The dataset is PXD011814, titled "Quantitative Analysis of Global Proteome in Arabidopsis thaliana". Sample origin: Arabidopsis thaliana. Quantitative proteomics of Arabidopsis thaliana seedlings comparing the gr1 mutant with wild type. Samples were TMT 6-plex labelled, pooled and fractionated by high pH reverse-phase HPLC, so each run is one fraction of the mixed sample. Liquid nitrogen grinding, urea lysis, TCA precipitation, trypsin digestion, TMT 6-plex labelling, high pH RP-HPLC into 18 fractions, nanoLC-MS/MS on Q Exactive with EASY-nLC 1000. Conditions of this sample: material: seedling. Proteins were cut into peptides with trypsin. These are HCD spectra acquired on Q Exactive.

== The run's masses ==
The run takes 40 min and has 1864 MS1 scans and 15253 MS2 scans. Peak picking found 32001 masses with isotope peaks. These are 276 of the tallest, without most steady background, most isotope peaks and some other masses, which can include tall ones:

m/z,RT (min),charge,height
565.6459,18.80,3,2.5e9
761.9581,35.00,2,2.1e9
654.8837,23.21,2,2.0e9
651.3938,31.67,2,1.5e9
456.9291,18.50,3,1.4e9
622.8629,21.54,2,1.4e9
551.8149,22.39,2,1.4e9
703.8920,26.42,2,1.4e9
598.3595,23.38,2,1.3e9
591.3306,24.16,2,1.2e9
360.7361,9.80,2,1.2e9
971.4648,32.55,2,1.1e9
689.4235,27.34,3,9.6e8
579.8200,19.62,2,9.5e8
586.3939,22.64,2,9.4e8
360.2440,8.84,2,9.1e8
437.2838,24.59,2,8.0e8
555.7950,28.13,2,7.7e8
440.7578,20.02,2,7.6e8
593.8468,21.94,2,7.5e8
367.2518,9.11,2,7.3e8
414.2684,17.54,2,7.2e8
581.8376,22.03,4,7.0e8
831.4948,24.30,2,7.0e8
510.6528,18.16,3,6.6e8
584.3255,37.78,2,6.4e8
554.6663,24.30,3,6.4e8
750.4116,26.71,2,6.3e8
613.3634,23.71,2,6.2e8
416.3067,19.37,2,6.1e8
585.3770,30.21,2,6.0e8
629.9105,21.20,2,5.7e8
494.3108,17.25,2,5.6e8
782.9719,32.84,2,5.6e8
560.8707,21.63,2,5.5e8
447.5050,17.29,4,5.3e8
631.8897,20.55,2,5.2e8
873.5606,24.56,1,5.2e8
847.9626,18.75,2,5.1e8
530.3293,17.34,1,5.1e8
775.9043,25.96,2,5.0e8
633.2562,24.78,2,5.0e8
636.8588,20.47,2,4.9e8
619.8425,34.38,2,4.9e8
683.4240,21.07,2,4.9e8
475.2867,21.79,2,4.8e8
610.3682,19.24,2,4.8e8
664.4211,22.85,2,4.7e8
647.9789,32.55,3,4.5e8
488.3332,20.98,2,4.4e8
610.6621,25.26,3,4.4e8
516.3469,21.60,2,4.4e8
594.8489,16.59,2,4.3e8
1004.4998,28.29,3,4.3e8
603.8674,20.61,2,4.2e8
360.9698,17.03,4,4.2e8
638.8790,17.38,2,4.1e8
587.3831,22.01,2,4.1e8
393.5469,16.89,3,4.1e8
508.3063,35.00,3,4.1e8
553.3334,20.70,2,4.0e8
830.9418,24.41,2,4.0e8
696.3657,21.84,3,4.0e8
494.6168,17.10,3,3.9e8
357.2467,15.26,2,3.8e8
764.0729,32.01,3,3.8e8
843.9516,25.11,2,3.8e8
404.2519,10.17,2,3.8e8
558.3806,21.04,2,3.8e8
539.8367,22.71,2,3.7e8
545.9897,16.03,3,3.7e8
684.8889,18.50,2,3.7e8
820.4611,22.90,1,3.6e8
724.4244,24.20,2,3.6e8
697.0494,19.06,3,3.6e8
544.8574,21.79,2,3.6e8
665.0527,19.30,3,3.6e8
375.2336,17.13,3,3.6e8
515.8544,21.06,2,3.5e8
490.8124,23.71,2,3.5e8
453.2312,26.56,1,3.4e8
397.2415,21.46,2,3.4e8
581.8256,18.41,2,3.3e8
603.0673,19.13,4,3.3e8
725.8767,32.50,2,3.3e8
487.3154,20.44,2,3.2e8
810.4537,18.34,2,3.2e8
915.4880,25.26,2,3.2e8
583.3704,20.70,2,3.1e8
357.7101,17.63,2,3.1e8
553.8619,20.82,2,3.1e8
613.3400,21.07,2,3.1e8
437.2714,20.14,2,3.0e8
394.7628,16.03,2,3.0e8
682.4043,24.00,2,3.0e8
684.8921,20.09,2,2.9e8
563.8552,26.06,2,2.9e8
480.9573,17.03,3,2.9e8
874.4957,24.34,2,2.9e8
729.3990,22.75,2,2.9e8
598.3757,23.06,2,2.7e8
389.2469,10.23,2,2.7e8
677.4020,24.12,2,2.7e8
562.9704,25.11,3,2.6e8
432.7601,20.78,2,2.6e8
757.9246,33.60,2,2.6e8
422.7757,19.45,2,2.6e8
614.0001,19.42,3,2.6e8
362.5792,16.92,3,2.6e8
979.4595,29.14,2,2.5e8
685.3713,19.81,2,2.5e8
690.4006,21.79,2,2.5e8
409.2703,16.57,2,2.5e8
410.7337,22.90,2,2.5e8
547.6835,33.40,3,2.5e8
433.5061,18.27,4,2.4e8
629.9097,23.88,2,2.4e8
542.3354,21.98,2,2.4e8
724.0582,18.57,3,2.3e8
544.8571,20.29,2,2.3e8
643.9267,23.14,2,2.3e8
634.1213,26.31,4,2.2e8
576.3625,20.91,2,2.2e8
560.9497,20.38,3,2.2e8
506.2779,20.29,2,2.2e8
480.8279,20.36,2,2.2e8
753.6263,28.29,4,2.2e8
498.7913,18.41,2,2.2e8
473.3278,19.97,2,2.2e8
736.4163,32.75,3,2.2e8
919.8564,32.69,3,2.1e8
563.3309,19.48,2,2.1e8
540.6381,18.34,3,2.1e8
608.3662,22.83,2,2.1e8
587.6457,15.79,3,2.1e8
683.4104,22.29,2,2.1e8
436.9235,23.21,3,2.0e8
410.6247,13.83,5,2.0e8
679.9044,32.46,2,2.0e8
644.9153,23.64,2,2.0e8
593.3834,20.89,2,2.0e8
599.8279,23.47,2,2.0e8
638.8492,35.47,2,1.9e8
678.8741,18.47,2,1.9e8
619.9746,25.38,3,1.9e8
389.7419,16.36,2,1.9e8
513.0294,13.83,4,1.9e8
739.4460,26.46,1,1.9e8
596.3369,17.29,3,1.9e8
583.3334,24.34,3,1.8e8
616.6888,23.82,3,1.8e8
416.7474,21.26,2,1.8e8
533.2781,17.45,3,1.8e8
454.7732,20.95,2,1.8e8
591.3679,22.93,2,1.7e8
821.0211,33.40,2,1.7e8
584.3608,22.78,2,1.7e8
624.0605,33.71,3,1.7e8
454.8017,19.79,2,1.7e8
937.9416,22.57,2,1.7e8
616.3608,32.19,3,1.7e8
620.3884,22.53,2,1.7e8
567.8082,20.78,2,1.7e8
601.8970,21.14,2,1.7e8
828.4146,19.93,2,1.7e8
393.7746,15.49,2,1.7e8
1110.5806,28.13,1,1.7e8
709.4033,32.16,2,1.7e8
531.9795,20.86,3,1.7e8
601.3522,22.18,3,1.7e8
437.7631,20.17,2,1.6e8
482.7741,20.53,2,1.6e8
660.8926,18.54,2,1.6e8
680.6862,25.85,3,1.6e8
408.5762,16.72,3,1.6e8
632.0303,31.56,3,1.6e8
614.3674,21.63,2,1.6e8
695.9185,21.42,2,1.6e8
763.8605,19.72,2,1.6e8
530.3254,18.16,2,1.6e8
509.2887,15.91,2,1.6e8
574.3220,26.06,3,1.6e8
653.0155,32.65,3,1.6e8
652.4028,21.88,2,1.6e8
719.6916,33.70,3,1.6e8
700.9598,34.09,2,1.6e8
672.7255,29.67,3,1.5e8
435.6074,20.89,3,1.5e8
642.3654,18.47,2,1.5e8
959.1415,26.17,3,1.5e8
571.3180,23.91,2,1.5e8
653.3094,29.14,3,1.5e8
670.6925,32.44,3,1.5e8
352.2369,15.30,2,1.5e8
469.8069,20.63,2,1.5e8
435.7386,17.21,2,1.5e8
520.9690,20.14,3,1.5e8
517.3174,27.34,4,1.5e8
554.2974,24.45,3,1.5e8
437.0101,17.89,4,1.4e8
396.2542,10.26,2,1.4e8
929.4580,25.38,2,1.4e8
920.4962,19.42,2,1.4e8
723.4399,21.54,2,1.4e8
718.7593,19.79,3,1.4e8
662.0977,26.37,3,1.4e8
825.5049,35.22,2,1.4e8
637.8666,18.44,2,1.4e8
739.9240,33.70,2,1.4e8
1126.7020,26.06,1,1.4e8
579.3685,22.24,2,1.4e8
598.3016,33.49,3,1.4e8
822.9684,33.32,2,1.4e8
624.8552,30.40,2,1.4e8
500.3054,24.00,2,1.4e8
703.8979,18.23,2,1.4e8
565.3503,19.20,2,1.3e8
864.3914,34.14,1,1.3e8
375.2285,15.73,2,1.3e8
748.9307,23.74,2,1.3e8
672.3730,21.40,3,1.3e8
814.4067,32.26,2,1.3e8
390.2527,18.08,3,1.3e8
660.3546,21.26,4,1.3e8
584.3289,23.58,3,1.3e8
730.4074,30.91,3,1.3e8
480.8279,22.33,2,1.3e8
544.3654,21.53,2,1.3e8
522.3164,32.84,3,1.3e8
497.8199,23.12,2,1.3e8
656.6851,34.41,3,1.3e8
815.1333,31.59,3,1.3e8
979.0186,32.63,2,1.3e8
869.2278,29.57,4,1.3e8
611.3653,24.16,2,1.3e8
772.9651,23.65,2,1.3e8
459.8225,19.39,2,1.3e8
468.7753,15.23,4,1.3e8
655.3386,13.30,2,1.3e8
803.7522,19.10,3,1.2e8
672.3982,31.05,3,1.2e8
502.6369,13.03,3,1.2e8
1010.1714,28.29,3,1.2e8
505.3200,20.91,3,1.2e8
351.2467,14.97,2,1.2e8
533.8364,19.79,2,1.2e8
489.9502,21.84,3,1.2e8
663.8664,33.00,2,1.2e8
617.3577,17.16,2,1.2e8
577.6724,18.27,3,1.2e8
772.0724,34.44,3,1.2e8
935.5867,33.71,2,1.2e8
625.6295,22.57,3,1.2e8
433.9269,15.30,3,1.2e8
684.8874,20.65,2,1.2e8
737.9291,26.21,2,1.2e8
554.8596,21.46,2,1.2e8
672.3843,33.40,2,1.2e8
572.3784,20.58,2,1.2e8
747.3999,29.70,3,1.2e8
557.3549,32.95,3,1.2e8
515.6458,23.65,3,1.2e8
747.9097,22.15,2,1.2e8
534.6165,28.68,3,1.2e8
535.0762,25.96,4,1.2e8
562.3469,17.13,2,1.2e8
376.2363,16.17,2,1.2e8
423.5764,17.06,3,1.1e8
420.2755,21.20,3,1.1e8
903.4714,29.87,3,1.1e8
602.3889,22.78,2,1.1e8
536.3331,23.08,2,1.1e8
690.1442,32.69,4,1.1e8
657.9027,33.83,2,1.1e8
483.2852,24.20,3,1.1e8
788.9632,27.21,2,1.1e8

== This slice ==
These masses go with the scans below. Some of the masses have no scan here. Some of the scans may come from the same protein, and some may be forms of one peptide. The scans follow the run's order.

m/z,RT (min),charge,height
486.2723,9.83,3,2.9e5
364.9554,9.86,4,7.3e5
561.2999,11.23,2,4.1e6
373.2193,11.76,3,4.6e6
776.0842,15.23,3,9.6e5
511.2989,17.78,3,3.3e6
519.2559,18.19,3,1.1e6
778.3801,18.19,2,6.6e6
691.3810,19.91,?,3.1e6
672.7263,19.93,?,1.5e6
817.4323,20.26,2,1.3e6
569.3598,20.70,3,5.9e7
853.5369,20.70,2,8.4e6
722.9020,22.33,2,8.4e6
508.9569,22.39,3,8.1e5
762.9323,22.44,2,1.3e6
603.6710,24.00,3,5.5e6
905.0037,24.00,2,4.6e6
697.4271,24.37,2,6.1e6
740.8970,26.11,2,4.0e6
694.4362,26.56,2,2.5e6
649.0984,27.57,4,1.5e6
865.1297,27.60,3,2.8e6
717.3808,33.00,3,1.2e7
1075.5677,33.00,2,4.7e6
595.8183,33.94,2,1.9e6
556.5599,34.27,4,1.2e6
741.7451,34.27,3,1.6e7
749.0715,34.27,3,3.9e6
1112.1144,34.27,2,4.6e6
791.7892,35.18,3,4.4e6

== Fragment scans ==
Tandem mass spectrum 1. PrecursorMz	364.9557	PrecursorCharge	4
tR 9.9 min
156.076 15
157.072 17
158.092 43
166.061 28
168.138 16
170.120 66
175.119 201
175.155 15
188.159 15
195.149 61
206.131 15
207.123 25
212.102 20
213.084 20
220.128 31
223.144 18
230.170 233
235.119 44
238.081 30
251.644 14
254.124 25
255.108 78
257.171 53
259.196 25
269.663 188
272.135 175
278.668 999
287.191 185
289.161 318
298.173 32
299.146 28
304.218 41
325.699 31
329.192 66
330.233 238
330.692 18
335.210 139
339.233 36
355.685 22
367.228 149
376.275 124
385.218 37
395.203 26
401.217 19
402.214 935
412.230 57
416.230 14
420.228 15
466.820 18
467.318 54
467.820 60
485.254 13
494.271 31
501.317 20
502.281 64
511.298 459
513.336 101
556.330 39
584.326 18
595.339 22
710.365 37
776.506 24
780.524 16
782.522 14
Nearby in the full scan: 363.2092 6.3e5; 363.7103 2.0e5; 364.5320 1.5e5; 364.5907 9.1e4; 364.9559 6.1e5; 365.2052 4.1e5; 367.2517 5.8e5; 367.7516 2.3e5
Assignment: [TMT6plex]-HLDDPHHK[TMT6plex]
Match confidence: 0.90
Could also be: none
What each peak is: {"y1 +K[TMT6plex]": 376.275, "y2 +H": 513.336, "y2^2": 257.171, "y3^2 +H": 325.699, "b1 +[TMT6plex]-H": 367.228, "b3 +LD": 595.339, "b3^2": 298.173, "b4 +D": 710.365, "b4^2": 355.685, "a1": 339.233, "tag ion": 230.170}

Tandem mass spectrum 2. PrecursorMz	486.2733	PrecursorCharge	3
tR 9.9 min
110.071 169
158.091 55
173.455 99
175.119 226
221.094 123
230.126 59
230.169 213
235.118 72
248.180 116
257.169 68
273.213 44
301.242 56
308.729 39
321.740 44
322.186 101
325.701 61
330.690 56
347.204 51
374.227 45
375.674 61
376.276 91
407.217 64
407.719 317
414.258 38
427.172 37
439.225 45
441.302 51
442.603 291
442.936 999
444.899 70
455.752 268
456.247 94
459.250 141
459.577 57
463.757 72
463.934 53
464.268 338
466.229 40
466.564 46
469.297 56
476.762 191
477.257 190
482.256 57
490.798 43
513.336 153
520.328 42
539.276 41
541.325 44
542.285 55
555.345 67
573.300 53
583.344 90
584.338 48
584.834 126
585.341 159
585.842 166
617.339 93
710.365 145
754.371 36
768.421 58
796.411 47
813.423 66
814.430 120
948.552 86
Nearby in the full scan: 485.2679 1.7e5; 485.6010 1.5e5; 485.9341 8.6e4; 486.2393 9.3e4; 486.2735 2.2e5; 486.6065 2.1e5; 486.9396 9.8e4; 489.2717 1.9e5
The same neutral mass as scan 1, in a different charge state and at about the same time. The peaks in common include scan 1's b4, y1, y2, y2^2 and y3^2.
Assignment: [TMT6plex]-HLDDPHHK[TMT6plex]
Match confidence: 0.90
Could also be: none
What each peak is: {"y1 +K[TMT6plex]": 376.276, "y2 +H": 513.336, "y2^2": 257.169, "y3^2 +H": 325.701, "y4^2 +P": 374.227, "b4": 710.365, "imm. H": 110.071, "tag ion": 230.169}

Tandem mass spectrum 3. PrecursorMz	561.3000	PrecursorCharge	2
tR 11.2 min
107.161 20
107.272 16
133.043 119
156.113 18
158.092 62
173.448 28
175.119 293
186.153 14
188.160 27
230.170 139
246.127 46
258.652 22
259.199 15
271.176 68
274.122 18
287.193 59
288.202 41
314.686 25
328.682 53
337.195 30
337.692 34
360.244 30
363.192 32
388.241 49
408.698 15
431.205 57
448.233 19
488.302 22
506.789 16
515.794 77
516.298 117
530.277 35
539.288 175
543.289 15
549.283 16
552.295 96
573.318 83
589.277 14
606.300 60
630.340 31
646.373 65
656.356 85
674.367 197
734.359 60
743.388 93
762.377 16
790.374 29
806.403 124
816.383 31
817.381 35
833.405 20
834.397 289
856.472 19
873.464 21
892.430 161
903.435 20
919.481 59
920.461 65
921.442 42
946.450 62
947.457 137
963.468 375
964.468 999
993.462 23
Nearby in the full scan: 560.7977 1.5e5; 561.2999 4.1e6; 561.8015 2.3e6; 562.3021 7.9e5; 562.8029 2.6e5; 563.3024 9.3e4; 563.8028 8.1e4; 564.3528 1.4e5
Assignment: [TMT6plex]-GTQGTC[Carbamidomethyl]IR
Match confidence: 0.99
Could also be: none
What each peak is: {"y1 +R": 175.119, "y2 +I": 288.202, "y3 +C[Carbamidomethyl]": 448.233, "y4 +T": 549.283, "y5 +G": 606.300, "y6 +Q": 734.359, "b1 +[TMT6plex]-G": 287.193, "b2 +T": 388.241, "b3 +Q": 516.298, "b4 +G": 573.318, "b5 +T": 674.367, "b6 +C[Carbamidomethyl]": 834.397, "y1-17": 158.092, "y2-17": 271.176, "y3-17": 431.205, "y5-17": 589.277, "b5-18": 656.356, "b6-18": 816.383, "b6-17": 817.381, "a1": 259.199, "a2": 360.244, "a3": 488.302, "a5": 646.373, "a6": 806.403, "precursor-18^2": 552.295, "imm. C(cam)": 133.043, "tag ion": 230.170}

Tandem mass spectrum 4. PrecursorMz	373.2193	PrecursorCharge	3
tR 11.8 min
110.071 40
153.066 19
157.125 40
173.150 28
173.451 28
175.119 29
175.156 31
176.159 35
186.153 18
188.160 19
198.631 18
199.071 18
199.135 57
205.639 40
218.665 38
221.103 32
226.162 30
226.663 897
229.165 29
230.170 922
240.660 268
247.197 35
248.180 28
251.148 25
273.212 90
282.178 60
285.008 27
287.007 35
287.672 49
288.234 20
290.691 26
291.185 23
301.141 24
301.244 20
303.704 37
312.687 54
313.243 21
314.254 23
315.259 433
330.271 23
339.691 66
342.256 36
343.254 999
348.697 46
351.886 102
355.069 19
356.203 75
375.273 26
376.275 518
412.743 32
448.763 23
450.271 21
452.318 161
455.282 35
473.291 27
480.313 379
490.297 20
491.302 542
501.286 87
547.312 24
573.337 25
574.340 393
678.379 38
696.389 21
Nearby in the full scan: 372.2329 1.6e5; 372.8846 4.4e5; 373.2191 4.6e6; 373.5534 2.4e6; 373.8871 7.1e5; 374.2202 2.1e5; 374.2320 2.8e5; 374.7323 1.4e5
Assignment: unknown

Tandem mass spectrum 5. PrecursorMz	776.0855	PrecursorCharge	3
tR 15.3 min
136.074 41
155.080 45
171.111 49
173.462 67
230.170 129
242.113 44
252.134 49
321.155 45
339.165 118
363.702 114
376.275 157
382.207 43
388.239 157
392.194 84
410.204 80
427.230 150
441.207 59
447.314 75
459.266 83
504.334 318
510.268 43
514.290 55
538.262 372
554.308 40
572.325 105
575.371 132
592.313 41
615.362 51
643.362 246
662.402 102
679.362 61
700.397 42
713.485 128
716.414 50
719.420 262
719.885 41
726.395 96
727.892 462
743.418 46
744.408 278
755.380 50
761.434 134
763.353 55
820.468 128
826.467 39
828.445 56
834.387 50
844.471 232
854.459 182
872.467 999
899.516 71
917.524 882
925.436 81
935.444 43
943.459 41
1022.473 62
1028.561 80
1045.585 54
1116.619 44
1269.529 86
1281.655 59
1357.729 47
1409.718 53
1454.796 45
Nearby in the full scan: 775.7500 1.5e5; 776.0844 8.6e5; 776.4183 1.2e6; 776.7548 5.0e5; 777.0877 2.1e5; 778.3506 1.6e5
Assignment: [TMT6plex]-GTPSATQPPGSAQPTGSAGAK[TMT6plex]
Match confidence: 0.99
Could also be: none
What each peak is: {"y1 +K[TMT6plex]": 376.275, "y2 +A": 447.314, "y3 +G": 504.334, "y4 +A": 575.371, "y5 +S": 662.402, "y6 +G": 719.420, "y7 +T": 820.468, "y8 +P": 917.524, "y8^2": 459.266, "y9 +Q": 1045.585, "y10 +A": 1116.619, "y13 +PGS": 1357.729, "y13^2": 679.362, "y14^2 +P": 727.892, "b2 +[TMT6plex]-GT": 388.239, "b4 +PS": 572.325, "b5 +A": 643.362, "b6 +T": 744.408, "b7 +Q": 872.467, "b12": 1281.655, "b13 +Q": 1409.718, "y8-18": 899.516, "y9-17": 1028.561, "y9-18^2": 514.290, "b4-18": 554.308, "b6-18": 726.395, "b7-18": 854.459, "a5": 615.362, "a6": 716.414, "a7": 844.471, "int. PG": 155.080, "int. PGS": 242.113, "int. PPG": 252.134, "int. PPGS": 339.165, "int. PPGSA": 410.204, "int. PGSAQ": 441.207, "int. PPGSAQ": 538.262, "tag ion": 230.170}

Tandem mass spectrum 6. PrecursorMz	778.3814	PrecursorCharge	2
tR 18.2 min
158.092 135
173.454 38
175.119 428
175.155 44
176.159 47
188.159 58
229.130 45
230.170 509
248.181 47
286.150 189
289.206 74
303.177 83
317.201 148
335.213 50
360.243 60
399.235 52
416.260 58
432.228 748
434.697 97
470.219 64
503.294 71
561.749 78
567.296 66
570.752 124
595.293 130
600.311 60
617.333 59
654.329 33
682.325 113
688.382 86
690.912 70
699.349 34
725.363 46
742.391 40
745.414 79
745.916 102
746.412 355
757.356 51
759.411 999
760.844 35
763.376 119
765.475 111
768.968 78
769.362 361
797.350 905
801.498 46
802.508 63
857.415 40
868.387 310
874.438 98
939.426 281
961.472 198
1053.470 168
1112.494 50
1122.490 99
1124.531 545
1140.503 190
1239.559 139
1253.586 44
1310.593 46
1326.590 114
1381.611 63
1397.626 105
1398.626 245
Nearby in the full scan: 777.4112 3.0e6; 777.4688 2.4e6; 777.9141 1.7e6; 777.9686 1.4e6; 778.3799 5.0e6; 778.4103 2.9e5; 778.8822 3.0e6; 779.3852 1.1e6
Assignment: [TMT6plex]-SDYSDAANSIGAR
Match confidence: 0.99
Could also be: none
What each peak is: {"y1 +R": 175.119, "y3 +GA": 303.177, "y4 +I": 416.260, "y5 +S": 503.294, "y6 +N": 617.333, "y8 +AA": 759.411, "y9 +D": 874.438, "y10 +S": 961.472, "y11 +Y": 1124.531, "y12 +D": 1239.559, "b1 +[TMT6plex]-S": 317.201, "b2 +D": 432.228, "b3 +Y": 595.293, "b4 +S": 682.325, "b5 +D": 797.350, "b6 +A": 868.387, "b7 +A": 939.426, "b8 +N": 1053.470, "b9 +S": 1140.503, "b10 +I": 1253.586, "y1-17": 158.092, "y2-17": 229.130, "y3-17": 286.150, "y4-17": 399.235, "y6-17": 600.311, "y8-17": 742.391, "y9-17": 857.415, "b9-18": 1122.490, "a1": 289.206, "a3": 567.296, "a4": 654.329, "a5": 769.362, "tag ion": 230.170}

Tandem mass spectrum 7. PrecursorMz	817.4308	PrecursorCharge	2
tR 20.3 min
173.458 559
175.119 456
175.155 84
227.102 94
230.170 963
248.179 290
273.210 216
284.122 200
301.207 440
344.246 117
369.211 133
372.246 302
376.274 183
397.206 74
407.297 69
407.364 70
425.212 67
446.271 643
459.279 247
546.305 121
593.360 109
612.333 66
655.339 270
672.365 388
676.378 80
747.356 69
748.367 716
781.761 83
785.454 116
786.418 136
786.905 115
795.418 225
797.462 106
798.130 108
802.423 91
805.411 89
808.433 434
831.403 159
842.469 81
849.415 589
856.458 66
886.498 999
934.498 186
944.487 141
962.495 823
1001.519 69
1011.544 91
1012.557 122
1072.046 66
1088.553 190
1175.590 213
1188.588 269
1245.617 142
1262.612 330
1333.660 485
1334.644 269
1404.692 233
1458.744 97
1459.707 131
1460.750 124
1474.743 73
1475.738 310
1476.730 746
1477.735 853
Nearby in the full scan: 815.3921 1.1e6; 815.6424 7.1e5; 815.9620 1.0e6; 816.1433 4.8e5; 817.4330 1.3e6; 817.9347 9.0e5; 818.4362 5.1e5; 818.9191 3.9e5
Assignment: [TMT6plex]-AASSSDTLPEGLTR
Match confidence: 0.99
Could also be: none
What each peak is: {"y1 +R": 175.119, "y4 +GLT": 446.271, "y6 +PE": 672.365, "y7 +L": 785.454, "y8 +T": 886.498, "y9 +D": 1001.519, "y10 +S": 1088.553, "y11 +S": 1175.590, "y12 +S": 1262.612, "y13 +A": 1333.660, "b1 +[TMT6plex]-A": 301.207, "b2 +A": 372.246, "b3 +S": 459.279, "b4 +S": 546.305, "b6 +SD": 748.367, "b7 +T": 849.415, "b8 +L": 962.495, "b10 +PE": 1188.588, "b11 +G": 1245.617, "y6-17": 655.339, "b7-18": 831.403, "b8-18": 944.487, "a1": 273.210, "a2": 344.246, "a8": 934.498, "precursor-18^2": 808.433, "int. PE": 227.102, "int. PEG": 284.122, "int. LPEG": 397.206, "tag ion": 230.170}

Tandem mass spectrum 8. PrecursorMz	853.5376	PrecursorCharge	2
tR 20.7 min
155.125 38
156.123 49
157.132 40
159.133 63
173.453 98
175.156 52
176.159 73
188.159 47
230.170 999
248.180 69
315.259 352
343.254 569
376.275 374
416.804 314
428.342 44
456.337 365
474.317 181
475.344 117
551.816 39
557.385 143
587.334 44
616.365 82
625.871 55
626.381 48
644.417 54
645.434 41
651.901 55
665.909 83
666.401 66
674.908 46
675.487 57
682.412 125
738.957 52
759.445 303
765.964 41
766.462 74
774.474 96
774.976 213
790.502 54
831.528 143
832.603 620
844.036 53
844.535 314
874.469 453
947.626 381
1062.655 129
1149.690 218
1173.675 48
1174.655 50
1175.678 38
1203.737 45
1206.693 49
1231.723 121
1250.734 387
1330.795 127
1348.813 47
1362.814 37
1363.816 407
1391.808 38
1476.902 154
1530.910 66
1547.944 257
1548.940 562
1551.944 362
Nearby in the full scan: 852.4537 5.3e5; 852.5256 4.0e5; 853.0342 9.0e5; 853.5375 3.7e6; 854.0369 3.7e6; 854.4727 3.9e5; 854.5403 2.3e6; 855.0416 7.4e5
Assignment: [TMT6plex]-ILTSDDK[TMT6plex]VK[TMT6plex]
Match confidence: 0.99
Could also be: none
What each peak is: {"y1 +K[TMT6plex]": 376.275, "y2 +V": 475.344, "y3 +K[TMT6plex]": 832.603, "y4 +D": 947.626, "y4^2": 474.317, "y5 +D": 1062.655, "y6 +S": 1149.690, "y7 +T": 1250.734, "y7^2": 625.871, "y8 +L": 1363.816, "y8^2": 682.412, "b1 +[TMT6plex]-I": 343.254, "b2 +L": 456.337, "b3 +T": 557.385, "b4 +S": 644.417, "b5 +D": 759.445, "b6 +D": 874.469, "b7 +K[TMT6plex]": 1231.723, "b7^2": 616.365, "b8 +V": 1330.795, "a1": 315.259, "a2": 428.342, "a7": 1203.737, "precursor-18^2": 844.535, "tag ion": 230.170}

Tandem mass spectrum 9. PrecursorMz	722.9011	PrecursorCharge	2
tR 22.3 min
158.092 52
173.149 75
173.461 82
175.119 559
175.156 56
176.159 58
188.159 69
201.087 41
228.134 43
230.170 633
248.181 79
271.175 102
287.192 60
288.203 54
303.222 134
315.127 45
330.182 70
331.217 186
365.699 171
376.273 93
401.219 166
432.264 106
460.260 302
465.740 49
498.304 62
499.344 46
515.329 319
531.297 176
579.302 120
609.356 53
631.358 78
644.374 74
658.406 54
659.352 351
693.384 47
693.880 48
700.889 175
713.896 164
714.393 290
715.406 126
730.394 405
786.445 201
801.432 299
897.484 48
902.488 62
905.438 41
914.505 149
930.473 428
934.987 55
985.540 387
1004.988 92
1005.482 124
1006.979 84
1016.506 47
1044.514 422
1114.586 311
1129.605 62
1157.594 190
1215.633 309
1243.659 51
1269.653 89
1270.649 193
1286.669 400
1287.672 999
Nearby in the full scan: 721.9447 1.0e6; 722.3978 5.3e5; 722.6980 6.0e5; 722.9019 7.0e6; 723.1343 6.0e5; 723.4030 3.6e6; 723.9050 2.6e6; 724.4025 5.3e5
Assignment: [TMT6plex]-TEAQAAENLIR
Match confidence: 0.99
Could also be: none
What each peak is: {"y1 +R": 175.119, "y2 +I": 288.203, "y4 +NL": 515.329, "y5 +E": 644.374, "y6 +A": 715.406, "y7 +A": 786.445, "y8 +Q": 914.505, "y9 +A": 985.540, "y10 +E": 1114.586, "b1 +[TMT6plex]-T": 331.217, "b2 +E": 460.260, "b3 +A": 531.297, "b4 +Q": 659.352, "b5 +A": 730.394, "b6 +A": 801.432, "b7 +E": 930.473, "b8 +N": 1044.514, "b9 +L": 1157.594, "y1-17": 158.092, "y2-17": 271.175, "y4-17": 498.304, "y8-17": 897.484, "a1": 303.222, "a2": 432.264, "a4": 631.358, "a9": 1129.605, "precursor-18^2": 713.896, "precursor-17^2": 714.393, "int. EA": 201.087, "int. NL": 228.134, "int. AEN": 315.127, "tag ion": 230.170}

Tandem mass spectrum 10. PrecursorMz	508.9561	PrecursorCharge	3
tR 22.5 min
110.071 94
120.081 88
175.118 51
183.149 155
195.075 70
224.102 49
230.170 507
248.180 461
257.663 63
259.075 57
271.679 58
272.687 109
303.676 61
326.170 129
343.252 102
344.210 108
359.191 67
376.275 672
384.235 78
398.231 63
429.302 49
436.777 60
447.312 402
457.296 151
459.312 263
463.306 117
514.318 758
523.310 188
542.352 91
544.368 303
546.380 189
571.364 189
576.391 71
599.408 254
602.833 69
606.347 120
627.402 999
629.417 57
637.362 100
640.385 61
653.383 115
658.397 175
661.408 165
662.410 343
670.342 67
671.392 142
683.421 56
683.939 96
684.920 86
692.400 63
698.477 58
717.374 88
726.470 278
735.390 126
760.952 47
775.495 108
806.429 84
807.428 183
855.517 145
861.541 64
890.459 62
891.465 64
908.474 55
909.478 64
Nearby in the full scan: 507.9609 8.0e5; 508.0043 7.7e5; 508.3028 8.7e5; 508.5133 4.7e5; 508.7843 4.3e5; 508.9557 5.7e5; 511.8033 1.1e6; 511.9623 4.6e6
Assignment: [TMT6plex]-NLGLVEM[Oxidation]M[Oxidation]K[TMT6plex]
Match confidence: 0.99
Could also be: none
What each peak is: {"y1 +K[TMT6plex]": 376.275, "y2 +M[Oxidation]": 523.310, "y3 +M[Oxidation]": 670.342, "b1 +[TMT6plex]-N": 344.210, "b2 +L": 457.296, "b3 +G": 514.318, "b4 +L": 627.402, "b5 +V": 726.470, "b6 +E": 855.517, "y2-64": 459.312, "y3-64": 606.347, "y4-64": 735.390, "a2": 429.302, "a4": 599.408, "a5": 698.477, "tag ion": 230.170}

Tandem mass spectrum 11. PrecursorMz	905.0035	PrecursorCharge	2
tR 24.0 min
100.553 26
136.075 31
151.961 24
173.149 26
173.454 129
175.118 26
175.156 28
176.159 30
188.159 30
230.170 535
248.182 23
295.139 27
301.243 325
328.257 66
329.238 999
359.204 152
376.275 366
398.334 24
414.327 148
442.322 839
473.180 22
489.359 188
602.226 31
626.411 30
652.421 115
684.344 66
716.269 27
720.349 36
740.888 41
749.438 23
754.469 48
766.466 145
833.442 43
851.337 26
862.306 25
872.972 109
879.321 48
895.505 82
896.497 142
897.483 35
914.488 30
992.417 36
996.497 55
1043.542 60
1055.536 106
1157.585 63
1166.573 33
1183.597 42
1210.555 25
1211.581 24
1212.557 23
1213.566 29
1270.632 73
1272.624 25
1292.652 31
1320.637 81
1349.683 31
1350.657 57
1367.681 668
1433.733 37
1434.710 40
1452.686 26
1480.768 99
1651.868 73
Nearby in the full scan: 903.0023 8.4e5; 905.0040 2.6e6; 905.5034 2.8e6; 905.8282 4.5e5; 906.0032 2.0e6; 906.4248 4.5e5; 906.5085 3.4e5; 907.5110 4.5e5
Assignment: [TMT6plex]-VIPSQC[Carbamidomethyl]ENYIK[TMT6plex]
Match confidence: 0.99
Could also be: none
What each peak is: {"y1 +K[TMT6plex]": 376.275, "y2 +I": 489.359, "y3 +Y": 652.421, "y4 +N": 766.466, "y5 +E": 895.505, "y6 +C[Carbamidomethyl]": 1055.536, "y7 +Q": 1183.597, "y8 +S": 1270.632, "y9 +P": 1367.681, "y9^2": 684.344, "y10 +I": 1480.768, "y10^2": 740.888, "b1 +[TMT6plex]-V": 329.238, "b2 +I": 442.322, "b4 +PS": 626.411, "b5 +Q": 754.469, "b6 +C[Carbamidomethyl]": 914.488, "b7 +E": 1043.542, "b8 +N": 1157.585, "b9 +Y": 1320.637, "b10 +I": 1433.733, "y4-17": 749.438, "y7-17": 1166.573, "y9-18": 1349.683, "y9-17": 1350.657, "b6-17": 897.483, "a1": 301.243, "a2": 414.327, "a9": 1292.652, "precursor-17^2": 896.497, "int. PSQC[Carbamidomethyl]": 473.180, "int. PSQC[Carbamidomethyl]E": 602.226, "int. PSQC[Carbamidomethyl]EN": 716.269, "imm. Y": 136.075, "tag ion": 230.170}

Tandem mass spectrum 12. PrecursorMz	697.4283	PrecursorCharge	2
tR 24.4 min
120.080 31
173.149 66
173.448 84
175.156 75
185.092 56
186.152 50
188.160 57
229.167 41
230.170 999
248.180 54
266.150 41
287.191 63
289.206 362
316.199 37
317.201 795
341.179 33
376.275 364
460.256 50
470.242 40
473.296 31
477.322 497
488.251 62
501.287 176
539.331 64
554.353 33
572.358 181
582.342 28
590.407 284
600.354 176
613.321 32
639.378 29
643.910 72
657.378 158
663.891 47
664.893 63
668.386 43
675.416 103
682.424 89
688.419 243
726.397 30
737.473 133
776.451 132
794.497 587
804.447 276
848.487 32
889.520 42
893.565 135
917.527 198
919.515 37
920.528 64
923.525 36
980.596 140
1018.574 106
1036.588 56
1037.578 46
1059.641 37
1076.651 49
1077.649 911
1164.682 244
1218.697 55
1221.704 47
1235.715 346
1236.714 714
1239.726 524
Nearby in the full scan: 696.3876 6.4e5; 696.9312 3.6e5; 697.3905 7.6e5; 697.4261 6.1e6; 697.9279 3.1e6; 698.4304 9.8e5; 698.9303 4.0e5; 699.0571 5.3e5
Assignment: [TMT6plex]-SPSVGFITK[TMT6plex]
Match confidence: 0.99
Could also be: none
What each peak is: {"y1 +K[TMT6plex]": 376.275, "y2 +T": 477.322, "y3 +I": 590.407, "y4 +F": 737.473, "y5 +G": 794.497, "y6 +V": 893.565, "y7 +S": 980.596, "y8 +P": 1077.649, "y8^2": 539.331, "b1 +[TMT6plex]-S": 317.201, "b3 +PS": 501.287, "b4 +V": 600.354, "b5 +G": 657.378, "b6 +F": 804.447, "b7 +I": 917.527, "b8 +T": 1018.574, "y8-18": 1059.641, "b4-18": 582.342, "a1": 289.206, "a3": 473.296, "a4": 572.358, "a6": 776.451, "precursor-18^2": 688.419, "int. PS": 185.092, "int. PSVG": 341.179, "int. PSVGF": 488.251, "imm. F": 120.080, "tag ion": 230.170}

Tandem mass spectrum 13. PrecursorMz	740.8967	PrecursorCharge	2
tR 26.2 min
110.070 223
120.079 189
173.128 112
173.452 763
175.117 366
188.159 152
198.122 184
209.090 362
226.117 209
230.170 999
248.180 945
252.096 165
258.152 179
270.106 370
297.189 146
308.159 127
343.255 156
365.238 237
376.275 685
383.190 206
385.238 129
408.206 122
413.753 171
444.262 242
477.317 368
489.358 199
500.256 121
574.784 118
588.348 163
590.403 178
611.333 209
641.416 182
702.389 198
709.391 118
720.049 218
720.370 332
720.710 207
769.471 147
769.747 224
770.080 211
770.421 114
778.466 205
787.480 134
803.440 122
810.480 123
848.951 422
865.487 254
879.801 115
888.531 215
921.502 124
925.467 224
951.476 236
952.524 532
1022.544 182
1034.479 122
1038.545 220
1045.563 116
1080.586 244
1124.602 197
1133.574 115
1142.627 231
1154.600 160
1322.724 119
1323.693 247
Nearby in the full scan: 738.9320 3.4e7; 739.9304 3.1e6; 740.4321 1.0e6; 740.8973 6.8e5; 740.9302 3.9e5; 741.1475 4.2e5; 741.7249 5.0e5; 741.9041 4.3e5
Assignment: [Acetyl]-ASSLQSSGMLTK[TMT6plex]
Match confidence: 0.95
Could also be: none
What each peak is: {"y1 +K[TMT6plex]": 376.275, "y2 +T": 477.317, "y3 +L": 590.403, "y5 +GM": 778.466, "y6 +S": 865.487, "y7 +S": 952.524, "y8 +Q": 1080.586, "b3-18": 270.106, "b4-18": 383.190, "tag ion": 230.170}

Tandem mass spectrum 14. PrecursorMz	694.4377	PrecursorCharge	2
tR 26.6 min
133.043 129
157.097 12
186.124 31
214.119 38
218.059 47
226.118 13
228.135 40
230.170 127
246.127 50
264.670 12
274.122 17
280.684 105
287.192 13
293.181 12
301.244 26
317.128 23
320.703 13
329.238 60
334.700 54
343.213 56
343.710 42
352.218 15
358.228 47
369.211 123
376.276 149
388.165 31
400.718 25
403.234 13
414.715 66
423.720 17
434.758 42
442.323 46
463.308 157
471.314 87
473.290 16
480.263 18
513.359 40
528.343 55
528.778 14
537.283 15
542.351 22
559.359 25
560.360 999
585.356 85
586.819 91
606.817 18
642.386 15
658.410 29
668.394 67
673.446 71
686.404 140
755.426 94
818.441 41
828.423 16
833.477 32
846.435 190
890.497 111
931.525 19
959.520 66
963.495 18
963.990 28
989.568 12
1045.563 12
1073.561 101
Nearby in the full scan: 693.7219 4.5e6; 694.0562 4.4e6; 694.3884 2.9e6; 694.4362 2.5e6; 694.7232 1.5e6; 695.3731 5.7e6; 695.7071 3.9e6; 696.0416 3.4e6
Assignment: unassigned

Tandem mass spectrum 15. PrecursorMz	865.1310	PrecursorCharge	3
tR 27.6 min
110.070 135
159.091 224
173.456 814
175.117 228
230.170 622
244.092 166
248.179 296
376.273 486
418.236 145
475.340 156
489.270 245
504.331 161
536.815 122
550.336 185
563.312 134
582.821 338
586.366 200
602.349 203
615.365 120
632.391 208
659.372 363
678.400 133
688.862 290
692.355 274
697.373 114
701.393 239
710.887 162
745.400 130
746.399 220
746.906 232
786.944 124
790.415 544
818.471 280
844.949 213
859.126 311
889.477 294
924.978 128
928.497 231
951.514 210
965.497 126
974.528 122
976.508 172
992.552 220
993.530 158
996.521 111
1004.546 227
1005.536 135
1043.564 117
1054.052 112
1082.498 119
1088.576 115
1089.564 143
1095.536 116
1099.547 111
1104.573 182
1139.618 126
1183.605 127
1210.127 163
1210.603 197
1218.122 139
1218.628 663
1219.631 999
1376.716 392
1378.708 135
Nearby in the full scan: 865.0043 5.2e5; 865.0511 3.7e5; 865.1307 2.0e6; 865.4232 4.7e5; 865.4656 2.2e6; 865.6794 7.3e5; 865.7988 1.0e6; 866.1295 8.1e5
Assignment: [TMT6plex]-GMALGMVSQLPDK[TMT6plex]DETSISR
Match confidence: 0.99
Could also be: none
What each peak is: {"y1 +R": 175.117, "y5": 563.312, "y6 +E": 692.355, "y8^2 +K[TMT6plex]D": 582.821, "y10 +PD": 1376.716, "y10^2": 688.862, "y11^2 +L": 745.400, "y16^2": 996.521, "y18^2 +AL": 1088.576, "b2 +[TMT6plex]-GM": 418.236, "b3 +A": 489.270, "b4 +L": 602.349, "b5 +G": 659.372, "b6 +M": 790.415, "b7 +V": 889.477, "b8 +S": 976.508, "b9 +Q": 1104.573, "b14^2": 951.514, "b19^2": 1210.127, "precursor-18^3": 859.126, "tag ion": 230.170}

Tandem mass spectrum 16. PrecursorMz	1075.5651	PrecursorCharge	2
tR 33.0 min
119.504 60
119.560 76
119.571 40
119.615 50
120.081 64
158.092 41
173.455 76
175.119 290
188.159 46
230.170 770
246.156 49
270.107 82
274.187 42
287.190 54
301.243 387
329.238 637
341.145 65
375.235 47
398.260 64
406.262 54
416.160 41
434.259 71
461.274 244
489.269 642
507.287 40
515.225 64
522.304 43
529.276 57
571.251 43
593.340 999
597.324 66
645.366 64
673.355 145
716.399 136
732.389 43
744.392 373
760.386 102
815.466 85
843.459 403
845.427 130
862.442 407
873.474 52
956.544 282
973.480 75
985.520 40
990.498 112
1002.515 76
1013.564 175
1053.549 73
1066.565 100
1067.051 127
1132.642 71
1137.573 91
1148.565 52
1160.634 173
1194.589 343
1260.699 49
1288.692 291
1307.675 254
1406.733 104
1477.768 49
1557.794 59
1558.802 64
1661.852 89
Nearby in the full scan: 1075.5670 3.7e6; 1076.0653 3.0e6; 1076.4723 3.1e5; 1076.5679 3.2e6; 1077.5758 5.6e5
Assignment: [TMT6plex]-VC[Carbamidomethyl]PSAVLGFQPGDAFTVR
Match confidence: 0.99
Could also be: none
What each peak is: {"y1 +R": 175.119, "y2 +V": 274.187, "y3 +T": 375.235, "y4 +F": 522.304, "y5 +A": 593.340, "y8 +PGD": 862.442, "y9 +Q": 990.498, "y10 +F": 1137.573, "y11 +G": 1194.589, "y12 +L": 1307.675, "y13 +V": 1406.733, "y14 +A": 1477.768, "y16 +PS": 1661.852, "b1 +[TMT6plex]-V": 329.238, "b2 +C[Carbamidomethyl]": 489.269, "b4 +PS": 673.355, "b5 +A": 744.392, "b6 +V": 843.459, "b7 +L": 956.544, "b8 +G": 1013.564, "b9 +F": 1160.634, "b10 +Q": 1288.692, "b13 +PGD": 1557.794, "y1-17": 158.092, "y9-17": 973.480, "a1": 301.243, "a2": 461.274, "a5": 716.399, "a6": 815.466, "a9": 1132.642, "a10": 1260.699, "precursor-18^2": 1066.565, "precursor-17^2": 1067.051, "int. PGD": 270.107, "int. PGDA": 341.145, "int. C[Carbamidomethyl]PSA": 416.160, "imm. F": 120.081, "tag ion": 230.170, "b13 isotope": 1558.802}

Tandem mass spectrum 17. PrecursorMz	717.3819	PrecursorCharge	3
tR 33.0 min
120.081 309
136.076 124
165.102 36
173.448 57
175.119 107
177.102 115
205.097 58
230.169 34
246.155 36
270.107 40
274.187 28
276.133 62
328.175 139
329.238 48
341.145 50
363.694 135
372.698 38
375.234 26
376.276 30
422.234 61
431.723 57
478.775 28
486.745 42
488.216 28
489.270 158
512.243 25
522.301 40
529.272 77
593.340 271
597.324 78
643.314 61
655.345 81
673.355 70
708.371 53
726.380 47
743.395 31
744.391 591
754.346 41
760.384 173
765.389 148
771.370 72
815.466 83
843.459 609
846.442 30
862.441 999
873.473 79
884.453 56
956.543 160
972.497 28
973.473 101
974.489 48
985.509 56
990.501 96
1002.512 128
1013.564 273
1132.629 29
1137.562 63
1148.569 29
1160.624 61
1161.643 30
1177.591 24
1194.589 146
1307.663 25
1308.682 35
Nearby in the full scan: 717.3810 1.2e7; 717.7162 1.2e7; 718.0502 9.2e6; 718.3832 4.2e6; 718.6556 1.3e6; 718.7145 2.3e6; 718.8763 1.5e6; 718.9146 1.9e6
Same neutral mass as scan 16, at another charge and at about the same time. Shared peaks include that scan's y3, y4, y5, y8, y9, y10, y11 and y12.
Assignment: [TMT6plex]-VC[Carbamidomethyl]PSAVLGFQPGDAFTVR
Match confidence: 0.99
Could also be: none
What each peak is: {"y1 +R": 175.119, "y2 +V": 274.187, "y3 +T": 375.234, "y4 +F": 522.301, "y5 +A": 593.340, "y6 +D": 708.371, "y7 +G": 765.389, "y8 +P": 862.441, "y8^2": 431.723, "y9 +Q": 990.501, "y10 +F": 1137.562, "y11 +G": 1194.589, "y12 +L": 1307.663, "b1 +[TMT6plex]-V": 329.238, "b2 +C[Carbamidomethyl]": 489.270, "b4 +PS": 673.355, "b5 +A": 744.391, "b6 +V": 843.459, "b7 +L": 956.543, "b8 +G": 1013.564, "b9 +F": 1160.624, "y9-18": 972.497, "y9-17": 973.473, "y9-18^2": 486.745, "b4-18": 655.345, "b5-18": 726.380, "a6": 815.466, "int. GF-28": 177.102, "int. GF": 205.097, "int. PGD": 270.107, "int. FQ": 276.133, "int. PGDA": 341.145, "int. PGDAF": 488.216, "imm. F": 120.081, "tag ion": 230.169}

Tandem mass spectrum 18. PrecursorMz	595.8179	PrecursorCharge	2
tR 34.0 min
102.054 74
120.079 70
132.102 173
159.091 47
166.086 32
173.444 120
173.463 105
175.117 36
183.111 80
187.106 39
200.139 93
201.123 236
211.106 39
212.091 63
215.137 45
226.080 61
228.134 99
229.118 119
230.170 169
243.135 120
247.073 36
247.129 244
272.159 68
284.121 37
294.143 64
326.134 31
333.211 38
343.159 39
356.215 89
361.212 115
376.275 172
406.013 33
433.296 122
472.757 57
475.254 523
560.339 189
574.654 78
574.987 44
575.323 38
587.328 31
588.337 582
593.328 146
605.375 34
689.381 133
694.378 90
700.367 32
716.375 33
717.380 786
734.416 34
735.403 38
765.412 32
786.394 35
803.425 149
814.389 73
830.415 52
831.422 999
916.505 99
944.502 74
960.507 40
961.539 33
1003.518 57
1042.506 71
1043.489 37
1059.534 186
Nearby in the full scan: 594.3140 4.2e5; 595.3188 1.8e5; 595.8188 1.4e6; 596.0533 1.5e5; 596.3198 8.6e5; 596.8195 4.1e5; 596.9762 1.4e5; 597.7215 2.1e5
Assignment: [TMT6plex]-MNLENLDI
Match confidence: 0.99
Could also be: none
What each peak is: {"y1 +I": 132.102, "y2 +D": 247.129, "y6": 716.375, "b1 +[TMT6plex]-M": 361.212, "b2 +N": 475.254, "b3 +L": 588.337, "b4 +E": 717.380, "b5 +N": 831.422, "b6 +L": 944.502, "b7 +D": 1059.534, "y2-18": 229.118, "b5-17": 814.389, "b7-17": 1042.506, "a3": 560.339, "a4": 689.381, "a5": 803.425, "int. NL-28": 200.139, "int. LE-28": 215.137, "int. NL": 228.134, "int. LE": 243.135, "int. NLD": 343.159, "imm. E": 102.054, "tag ion": 230.170}

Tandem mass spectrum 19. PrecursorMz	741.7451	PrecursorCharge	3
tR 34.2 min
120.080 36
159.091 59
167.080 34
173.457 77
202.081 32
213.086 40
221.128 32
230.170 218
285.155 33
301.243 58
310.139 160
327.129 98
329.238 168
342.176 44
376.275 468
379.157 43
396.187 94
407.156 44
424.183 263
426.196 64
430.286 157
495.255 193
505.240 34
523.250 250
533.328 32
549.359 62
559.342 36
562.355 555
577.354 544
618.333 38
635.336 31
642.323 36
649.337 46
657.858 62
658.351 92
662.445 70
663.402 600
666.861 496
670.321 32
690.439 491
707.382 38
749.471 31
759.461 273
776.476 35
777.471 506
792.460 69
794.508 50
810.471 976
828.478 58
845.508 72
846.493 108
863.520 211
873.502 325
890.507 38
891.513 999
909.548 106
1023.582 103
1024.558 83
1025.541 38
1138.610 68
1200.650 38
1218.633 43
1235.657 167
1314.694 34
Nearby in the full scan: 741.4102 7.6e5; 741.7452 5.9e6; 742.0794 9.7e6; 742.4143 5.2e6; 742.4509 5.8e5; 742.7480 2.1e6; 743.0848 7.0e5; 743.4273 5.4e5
Assignment: [TMT6plex]-VTFISNPPDNVFTWK[TMT6plex]
Match confidence: 0.99
Could also be: none
What each peak is: {"y1 +K[TMT6plex]": 376.275, "y2 +W": 562.355, "y3 +T": 663.402, "y4 +F": 810.471, "y6 +NV": 1023.582, "y7 +D": 1138.610, "y8 +P": 1235.657, "y8^2": 618.333, "y9^2 +P": 666.861, "b1 +[TMT6plex]-V": 329.238, "b2 +T": 430.286, "b3 +F": 577.354, "b4 +I": 690.439, "b5 +S": 777.471, "b6 +N": 891.513, "b9 +PPD": 1200.650, "b10 +N": 1314.694, "y4-18": 792.460, "y8-17": 1218.633, "y9-18^2": 657.858, "y9-17^2": 658.351, "b3-18": 559.342, "b5-18": 759.461, "b6-18": 873.502, "a1": 301.243, "a3": 549.359, "a4": 662.445, "a5": 749.471, "a6": 863.520, "int. SN": 202.081, "int. PD": 213.086, "int. PPD": 310.139, "int. PDN": 327.129, "int. SNPP": 396.187, "int. NPPD": 424.183, "int. PDNV": 426.196, "int. PPDNV": 523.250, "int. PPDNVF": 670.321, "imm. F": 120.080, "imm. W": 159.091, "tag ion": 230.170}

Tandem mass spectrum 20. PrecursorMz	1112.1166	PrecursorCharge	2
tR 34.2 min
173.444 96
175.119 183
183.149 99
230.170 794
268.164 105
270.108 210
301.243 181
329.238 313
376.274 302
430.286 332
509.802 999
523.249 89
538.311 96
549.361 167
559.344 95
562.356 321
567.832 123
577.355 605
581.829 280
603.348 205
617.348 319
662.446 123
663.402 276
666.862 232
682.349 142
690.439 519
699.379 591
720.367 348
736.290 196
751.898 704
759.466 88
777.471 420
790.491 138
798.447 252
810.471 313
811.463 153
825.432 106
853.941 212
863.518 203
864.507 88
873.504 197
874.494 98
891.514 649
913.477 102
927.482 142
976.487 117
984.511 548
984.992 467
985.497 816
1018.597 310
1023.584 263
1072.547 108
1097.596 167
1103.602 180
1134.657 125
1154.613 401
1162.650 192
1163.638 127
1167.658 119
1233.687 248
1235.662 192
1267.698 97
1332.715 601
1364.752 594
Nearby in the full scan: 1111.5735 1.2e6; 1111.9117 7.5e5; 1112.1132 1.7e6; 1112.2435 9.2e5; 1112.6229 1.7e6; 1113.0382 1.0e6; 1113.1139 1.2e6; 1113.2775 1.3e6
Same neutral mass as scan 19, at another charge and at about the same time. The peaks in common include scan 19's b6, y1, y2, y3, y4, y6, y8 and y9^2.
Assignment: [TMT6plex]-VTFISNPPDNVFTWK[TMT6plex]
Match confidence: 0.99
Could also be: none
What each peak is: {"y1 +K[TMT6plex]": 376.274, "y2 +W": 562.356, "y3 +T": 663.402, "y4 +F": 810.471, "y6 +NV": 1023.584, "y8 +PD": 1235.662, "y9 +P": 1332.715, "y9^2": 666.862, "b1 +[TMT6plex]-V": 329.238, "b2 +T": 430.286, "b3 +F": 577.355, "b4 +I": 690.439, "b5 +S": 777.471, "b6 +N": 891.514, "b3-18": 559.344, "b5-18": 759.466, "b6-18": 873.504, "b6-17": 874.494, "a1": 301.243, "a3": 549.361, "a4": 662.446, "a6": 863.518, "precursor-17^2": 1103.602, "int. PPDNV": 523.249, "tag ion": 230.170}

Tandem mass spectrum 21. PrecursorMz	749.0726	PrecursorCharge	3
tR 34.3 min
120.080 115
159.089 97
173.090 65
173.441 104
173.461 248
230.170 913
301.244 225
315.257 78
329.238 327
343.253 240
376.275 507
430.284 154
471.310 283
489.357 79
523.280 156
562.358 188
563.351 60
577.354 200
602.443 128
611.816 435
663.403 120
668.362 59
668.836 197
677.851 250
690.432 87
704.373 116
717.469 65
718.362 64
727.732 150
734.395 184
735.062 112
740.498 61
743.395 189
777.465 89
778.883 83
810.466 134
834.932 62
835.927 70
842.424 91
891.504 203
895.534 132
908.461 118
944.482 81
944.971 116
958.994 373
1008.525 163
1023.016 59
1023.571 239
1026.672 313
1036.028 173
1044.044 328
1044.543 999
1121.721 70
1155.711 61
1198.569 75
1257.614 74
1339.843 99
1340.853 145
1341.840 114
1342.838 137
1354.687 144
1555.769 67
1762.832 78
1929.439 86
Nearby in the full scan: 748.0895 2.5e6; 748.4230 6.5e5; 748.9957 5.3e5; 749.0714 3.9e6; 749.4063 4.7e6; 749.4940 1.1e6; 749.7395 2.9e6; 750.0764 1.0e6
Relative to scan 20, the neutral mass is about 21.98 Da heavier. The peaks in common include scan 20's b4, b5, b6, y1, y2, y3, y4 and y6. Shifted by that mass, divided by the ion's charge: that scan's y9 to 1354.687, y9^2 to 677.851.
Assignment: [TMT6plex]-VTFISNPPDNVFTWK[TMT6plex] and a sodium ion in place of a proton (+21.982 Da), position not fixed by the fragments
Match confidence: 0.90
Could also be: none
What each peak is: {"y1 +K[TMT6plex]": 376.275, "y2 +W": 562.358, "y3 +T": 663.403, "y4 +F": 810.466, "y6 +NV": 1023.571, "y9 +PPD[Cation:Na]": 1354.687, "y9^2": 677.851, "y11 +SN": 1555.769, "y12^2 +I": 834.932, "y13^2 +F": 908.461, "y14^2 +T": 958.994, "b1 +[TMT6plex]-V": 329.238, "b2 +T": 430.284, "b3 +F": 577.354, "b4 +I": 690.432, "b5 +S": 777.465, "b6 +N": 891.504, "y9-18^2": 668.836, "a1": 301.244, "precursor-17^3": 743.395, "imm. F": 120.080, "imm. W": 159.089, "tag ion": 230.170}

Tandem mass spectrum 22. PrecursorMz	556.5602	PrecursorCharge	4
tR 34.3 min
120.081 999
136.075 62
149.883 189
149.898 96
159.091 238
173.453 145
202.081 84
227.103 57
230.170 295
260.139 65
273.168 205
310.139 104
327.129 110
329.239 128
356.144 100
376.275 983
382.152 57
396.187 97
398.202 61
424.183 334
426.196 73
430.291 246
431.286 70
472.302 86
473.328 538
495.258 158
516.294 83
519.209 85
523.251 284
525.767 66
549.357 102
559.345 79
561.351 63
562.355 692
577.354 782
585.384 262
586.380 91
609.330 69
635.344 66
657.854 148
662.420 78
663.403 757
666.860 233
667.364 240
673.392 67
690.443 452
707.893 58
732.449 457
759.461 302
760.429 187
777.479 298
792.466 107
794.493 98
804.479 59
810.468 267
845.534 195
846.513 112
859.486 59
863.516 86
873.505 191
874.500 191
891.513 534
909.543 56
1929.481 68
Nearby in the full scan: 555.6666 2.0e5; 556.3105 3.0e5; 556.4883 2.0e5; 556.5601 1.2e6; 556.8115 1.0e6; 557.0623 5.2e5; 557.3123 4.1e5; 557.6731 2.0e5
Same neutral mass as scan 19, at another charge and at about the same time. Shared peaks include that scan's b4, b5, b6, y1, y2, y3, y4 and y9^2.
Assignment: [TMT6plex]-VTFISNPPDNVFTWK[TMT6plex]
Match confidence: 0.99
Could also be: none
What each peak is: {"y1 +K[TMT6plex]": 376.275, "y2 +W": 562.355, "y3 +T": 663.403, "y4 +F": 810.468, "y5 +V": 909.543, "y9^2": 666.860, "b1 +[TMT6plex]-V": 329.239, "b2 +T": 430.291, "b3 +F": 577.354, "b4 +I": 690.443, "b5 +S": 777.479, "b6 +N": 891.513, "y2-17^2": 273.168, "y4-18": 792.466, "y8-18^2": 609.330, "y9-18^2": 657.854, "b3-18": 559.345, "b5-18": 759.461, "b6-18": 873.505, "a3": 549.357, "a6": 863.516, "int. SN": 202.081, "int. PPD": 310.139, "int. PDN": 327.129, "int. SNPP": 396.187, "int. NPPD": 424.183, "int. PDNV": 426.196, "int. PPDNV": 523.251, "imm. F": 120.081, "imm. W": 159.091, "tag ion": 230.170, "y9^2 isotope": 667.364}

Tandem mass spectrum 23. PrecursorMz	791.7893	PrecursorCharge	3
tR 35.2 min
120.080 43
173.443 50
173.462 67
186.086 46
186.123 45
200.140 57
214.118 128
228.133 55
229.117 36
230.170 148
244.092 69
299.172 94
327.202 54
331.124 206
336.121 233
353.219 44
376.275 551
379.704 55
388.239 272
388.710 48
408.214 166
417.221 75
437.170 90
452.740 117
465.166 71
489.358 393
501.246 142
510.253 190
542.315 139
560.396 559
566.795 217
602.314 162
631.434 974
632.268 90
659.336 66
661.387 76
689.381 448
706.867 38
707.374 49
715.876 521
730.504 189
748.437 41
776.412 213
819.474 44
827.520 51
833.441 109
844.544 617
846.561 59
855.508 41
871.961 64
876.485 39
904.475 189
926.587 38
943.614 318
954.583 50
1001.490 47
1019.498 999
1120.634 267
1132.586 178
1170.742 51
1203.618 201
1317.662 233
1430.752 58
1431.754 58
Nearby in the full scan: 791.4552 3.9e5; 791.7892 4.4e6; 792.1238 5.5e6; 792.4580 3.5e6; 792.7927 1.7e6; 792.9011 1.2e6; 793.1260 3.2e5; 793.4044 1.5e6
Assignment: [TMT6plex]-GTPGFSGADLANLVNVAALK[TMT6plex]
Match confidence: 0.99
Could also be: none
What each peak is: {"y1 +K[TMT6plex]": 376.275, "y2 +L": 489.358, "y3 +A": 560.396, "y4 +A": 631.434, "y5 +V": 730.504, "y6 +N": 844.544, "y7 +V": 943.614, "y9 +NL": 1170.742, "b2 +[TMT6plex]-GT": 388.239, "b4 +PG": 542.315, "b5 +F": 689.381, "b6 +S": 776.412, "b7 +G": 833.441, "b8 +A": 904.475, "b9 +D": 1019.498, "b10 +L": 1132.586, "b11 +A": 1203.618, "b12 +N": 1317.662, "b13 +L": 1430.752, "y6-17": 827.520, "y7-17": 926.587, "b9-18": 1001.490, "a5": 661.387, "int. AN": 186.086, "int. VN-28": 186.123, "int. NL-28": 200.140, "int. VN": 214.118, "int. NL": 228.133, "int. DL": 229.117, "int. GAD": 244.092, "int. LAN": 299.172, "int. NLV": 327.202, "int. SGAD": 331.124, "imm. F": 120.080, "tag ion": 230.170, "b13 isotope": 1431.754}

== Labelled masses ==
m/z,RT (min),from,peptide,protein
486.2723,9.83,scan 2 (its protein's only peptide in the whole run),[TMT6plex]-HLDDPHHK[TMT6plex],CLASP (rests on one peptide)
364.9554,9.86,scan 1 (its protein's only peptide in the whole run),[TMT6plex]-HLDDPHHK[TMT6plex],CLASP (rests on one peptide)
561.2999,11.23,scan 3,[TMT6plex]-GTQGTC[Carbamidomethyl]IR,GYRBC
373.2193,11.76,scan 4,unassigned,-
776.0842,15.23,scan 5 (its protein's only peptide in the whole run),[TMT6plex]-GTPSATQPPGSAQPTGSAGAK[TMT6plex],JAL36 (rests on one peptide)
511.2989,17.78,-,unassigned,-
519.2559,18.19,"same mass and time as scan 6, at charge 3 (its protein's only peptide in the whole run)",[TMT6plex]-SDYSDAANSIGAR,TYRAAT2 (rests on one peptide)
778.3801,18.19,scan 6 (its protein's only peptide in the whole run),[TMT6plex]-SDYSDAANSIGAR,TYRAAT2 (rests on one peptide)
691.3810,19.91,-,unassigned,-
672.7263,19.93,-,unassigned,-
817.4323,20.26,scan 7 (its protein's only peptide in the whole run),[TMT6plex]-AASSSDTLPEGLTR,At1g05350 (rests on one peptide)
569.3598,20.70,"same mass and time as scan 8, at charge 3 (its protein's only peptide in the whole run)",[TMT6plex]-ILTSDDK[TMT6plex]VK[TMT6plex],At2g20420 (rests on one peptide)
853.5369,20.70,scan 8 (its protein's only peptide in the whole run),[TMT6plex]-ILTSDDK[TMT6plex]VK[TMT6plex],At2g20420 (rests on one peptide)
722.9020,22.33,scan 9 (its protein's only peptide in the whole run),[TMT6plex]-TEAQAAENLIR,K19E20.8 (rests on one peptide)
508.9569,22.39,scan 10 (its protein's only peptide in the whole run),[TMT6plex]-NLGLVEM[Oxidation]M[Oxidation]K[TMT6plex],VEP1 (rests on one peptide)
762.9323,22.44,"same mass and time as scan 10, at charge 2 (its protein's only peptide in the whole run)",[TMT6plex]-NLGLVEM[Oxidation]M[Oxidation]K[TMT6plex],VEP1 (rests on one peptide)
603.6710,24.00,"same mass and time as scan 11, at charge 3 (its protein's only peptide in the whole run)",[TMT6plex]-VIPSQC[Carbamidomethyl]ENYIK[TMT6plex],hypothetical protein (A0A7G2F1H0) (rests on one peptide)
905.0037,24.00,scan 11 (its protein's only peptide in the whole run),[TMT6plex]-VIPSQC[Carbamidomethyl]ENYIK[TMT6plex],hypothetical protein (A0A7G2F1H0) (rests on one peptide)
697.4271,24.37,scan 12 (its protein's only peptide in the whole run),[TMT6plex]-SPSVGFITK[TMT6plex],UBC5 (or a close relative) (rests on one peptide)
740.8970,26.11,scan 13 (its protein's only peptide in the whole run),[Acetyl]-ASSLQSSGMLTK[TMT6plex],hypothetical protein (A0A7G2ENS5) (rests on one peptide)
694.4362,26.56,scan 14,unassigned,-
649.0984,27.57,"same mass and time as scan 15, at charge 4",[TMT6plex]-GMALGMVSQLPDK[TMT6plex]DETSISR,FTSH4
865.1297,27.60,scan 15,[TMT6plex]-GMALGMVSQLPDK[TMT6plex]DETSISR,FTSH4
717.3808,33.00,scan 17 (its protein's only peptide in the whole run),[TMT6plex]-VC[Carbamidomethyl]PSAVLGFQPGDAFTVR,BCA5 (rests on one peptide)
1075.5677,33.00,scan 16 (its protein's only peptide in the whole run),[TMT6plex]-VC[Carbamidomethyl]PSAVLGFQPGDAFTVR,BCA5 (rests on one peptide)
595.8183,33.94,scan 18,[TMT6plex]-MNLENLDI,GYRBC
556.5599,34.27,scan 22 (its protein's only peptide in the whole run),[TMT6plex]-VTFISNPPDNVFTWK[TMT6plex],F9D12.8 (rests on one peptide)
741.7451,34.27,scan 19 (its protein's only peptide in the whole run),[TMT6plex]-VTFISNPPDNVFTWK[TMT6plex],F9D12.8 (rests on one peptide)
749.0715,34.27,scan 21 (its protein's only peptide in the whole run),[TMT6plex]-VTFISNPPDNVFTWK[TMT6plex] + a sodium ion in place of a proton (+21.982 Da) (site open),F9D12.8 (rests on one peptide)
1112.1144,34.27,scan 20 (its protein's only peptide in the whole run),[TMT6plex]-VTFISNPPDNVFTWK[TMT6plex],F9D12.8 (rests on one peptide)
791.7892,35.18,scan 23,[TMT6plex]-GTPGFSGADLANLVNVAALK[TMT6plex],FTSH4

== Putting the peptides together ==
- Scans 3 and 18: 2 peptides of DNA gyrase subunit B, chloroplastic (GYRBC, Q9SS38). These scans cover residues 250-257 and 723-730 of its 730 residues.
- Scans 15 and 23: 2 peptides of ATP-dependent zinc metalloprotease FTSH 4, mitochondrial (FTSH4, O80983). These scans cover residues 424-443 and 512-531 of its 717 residues.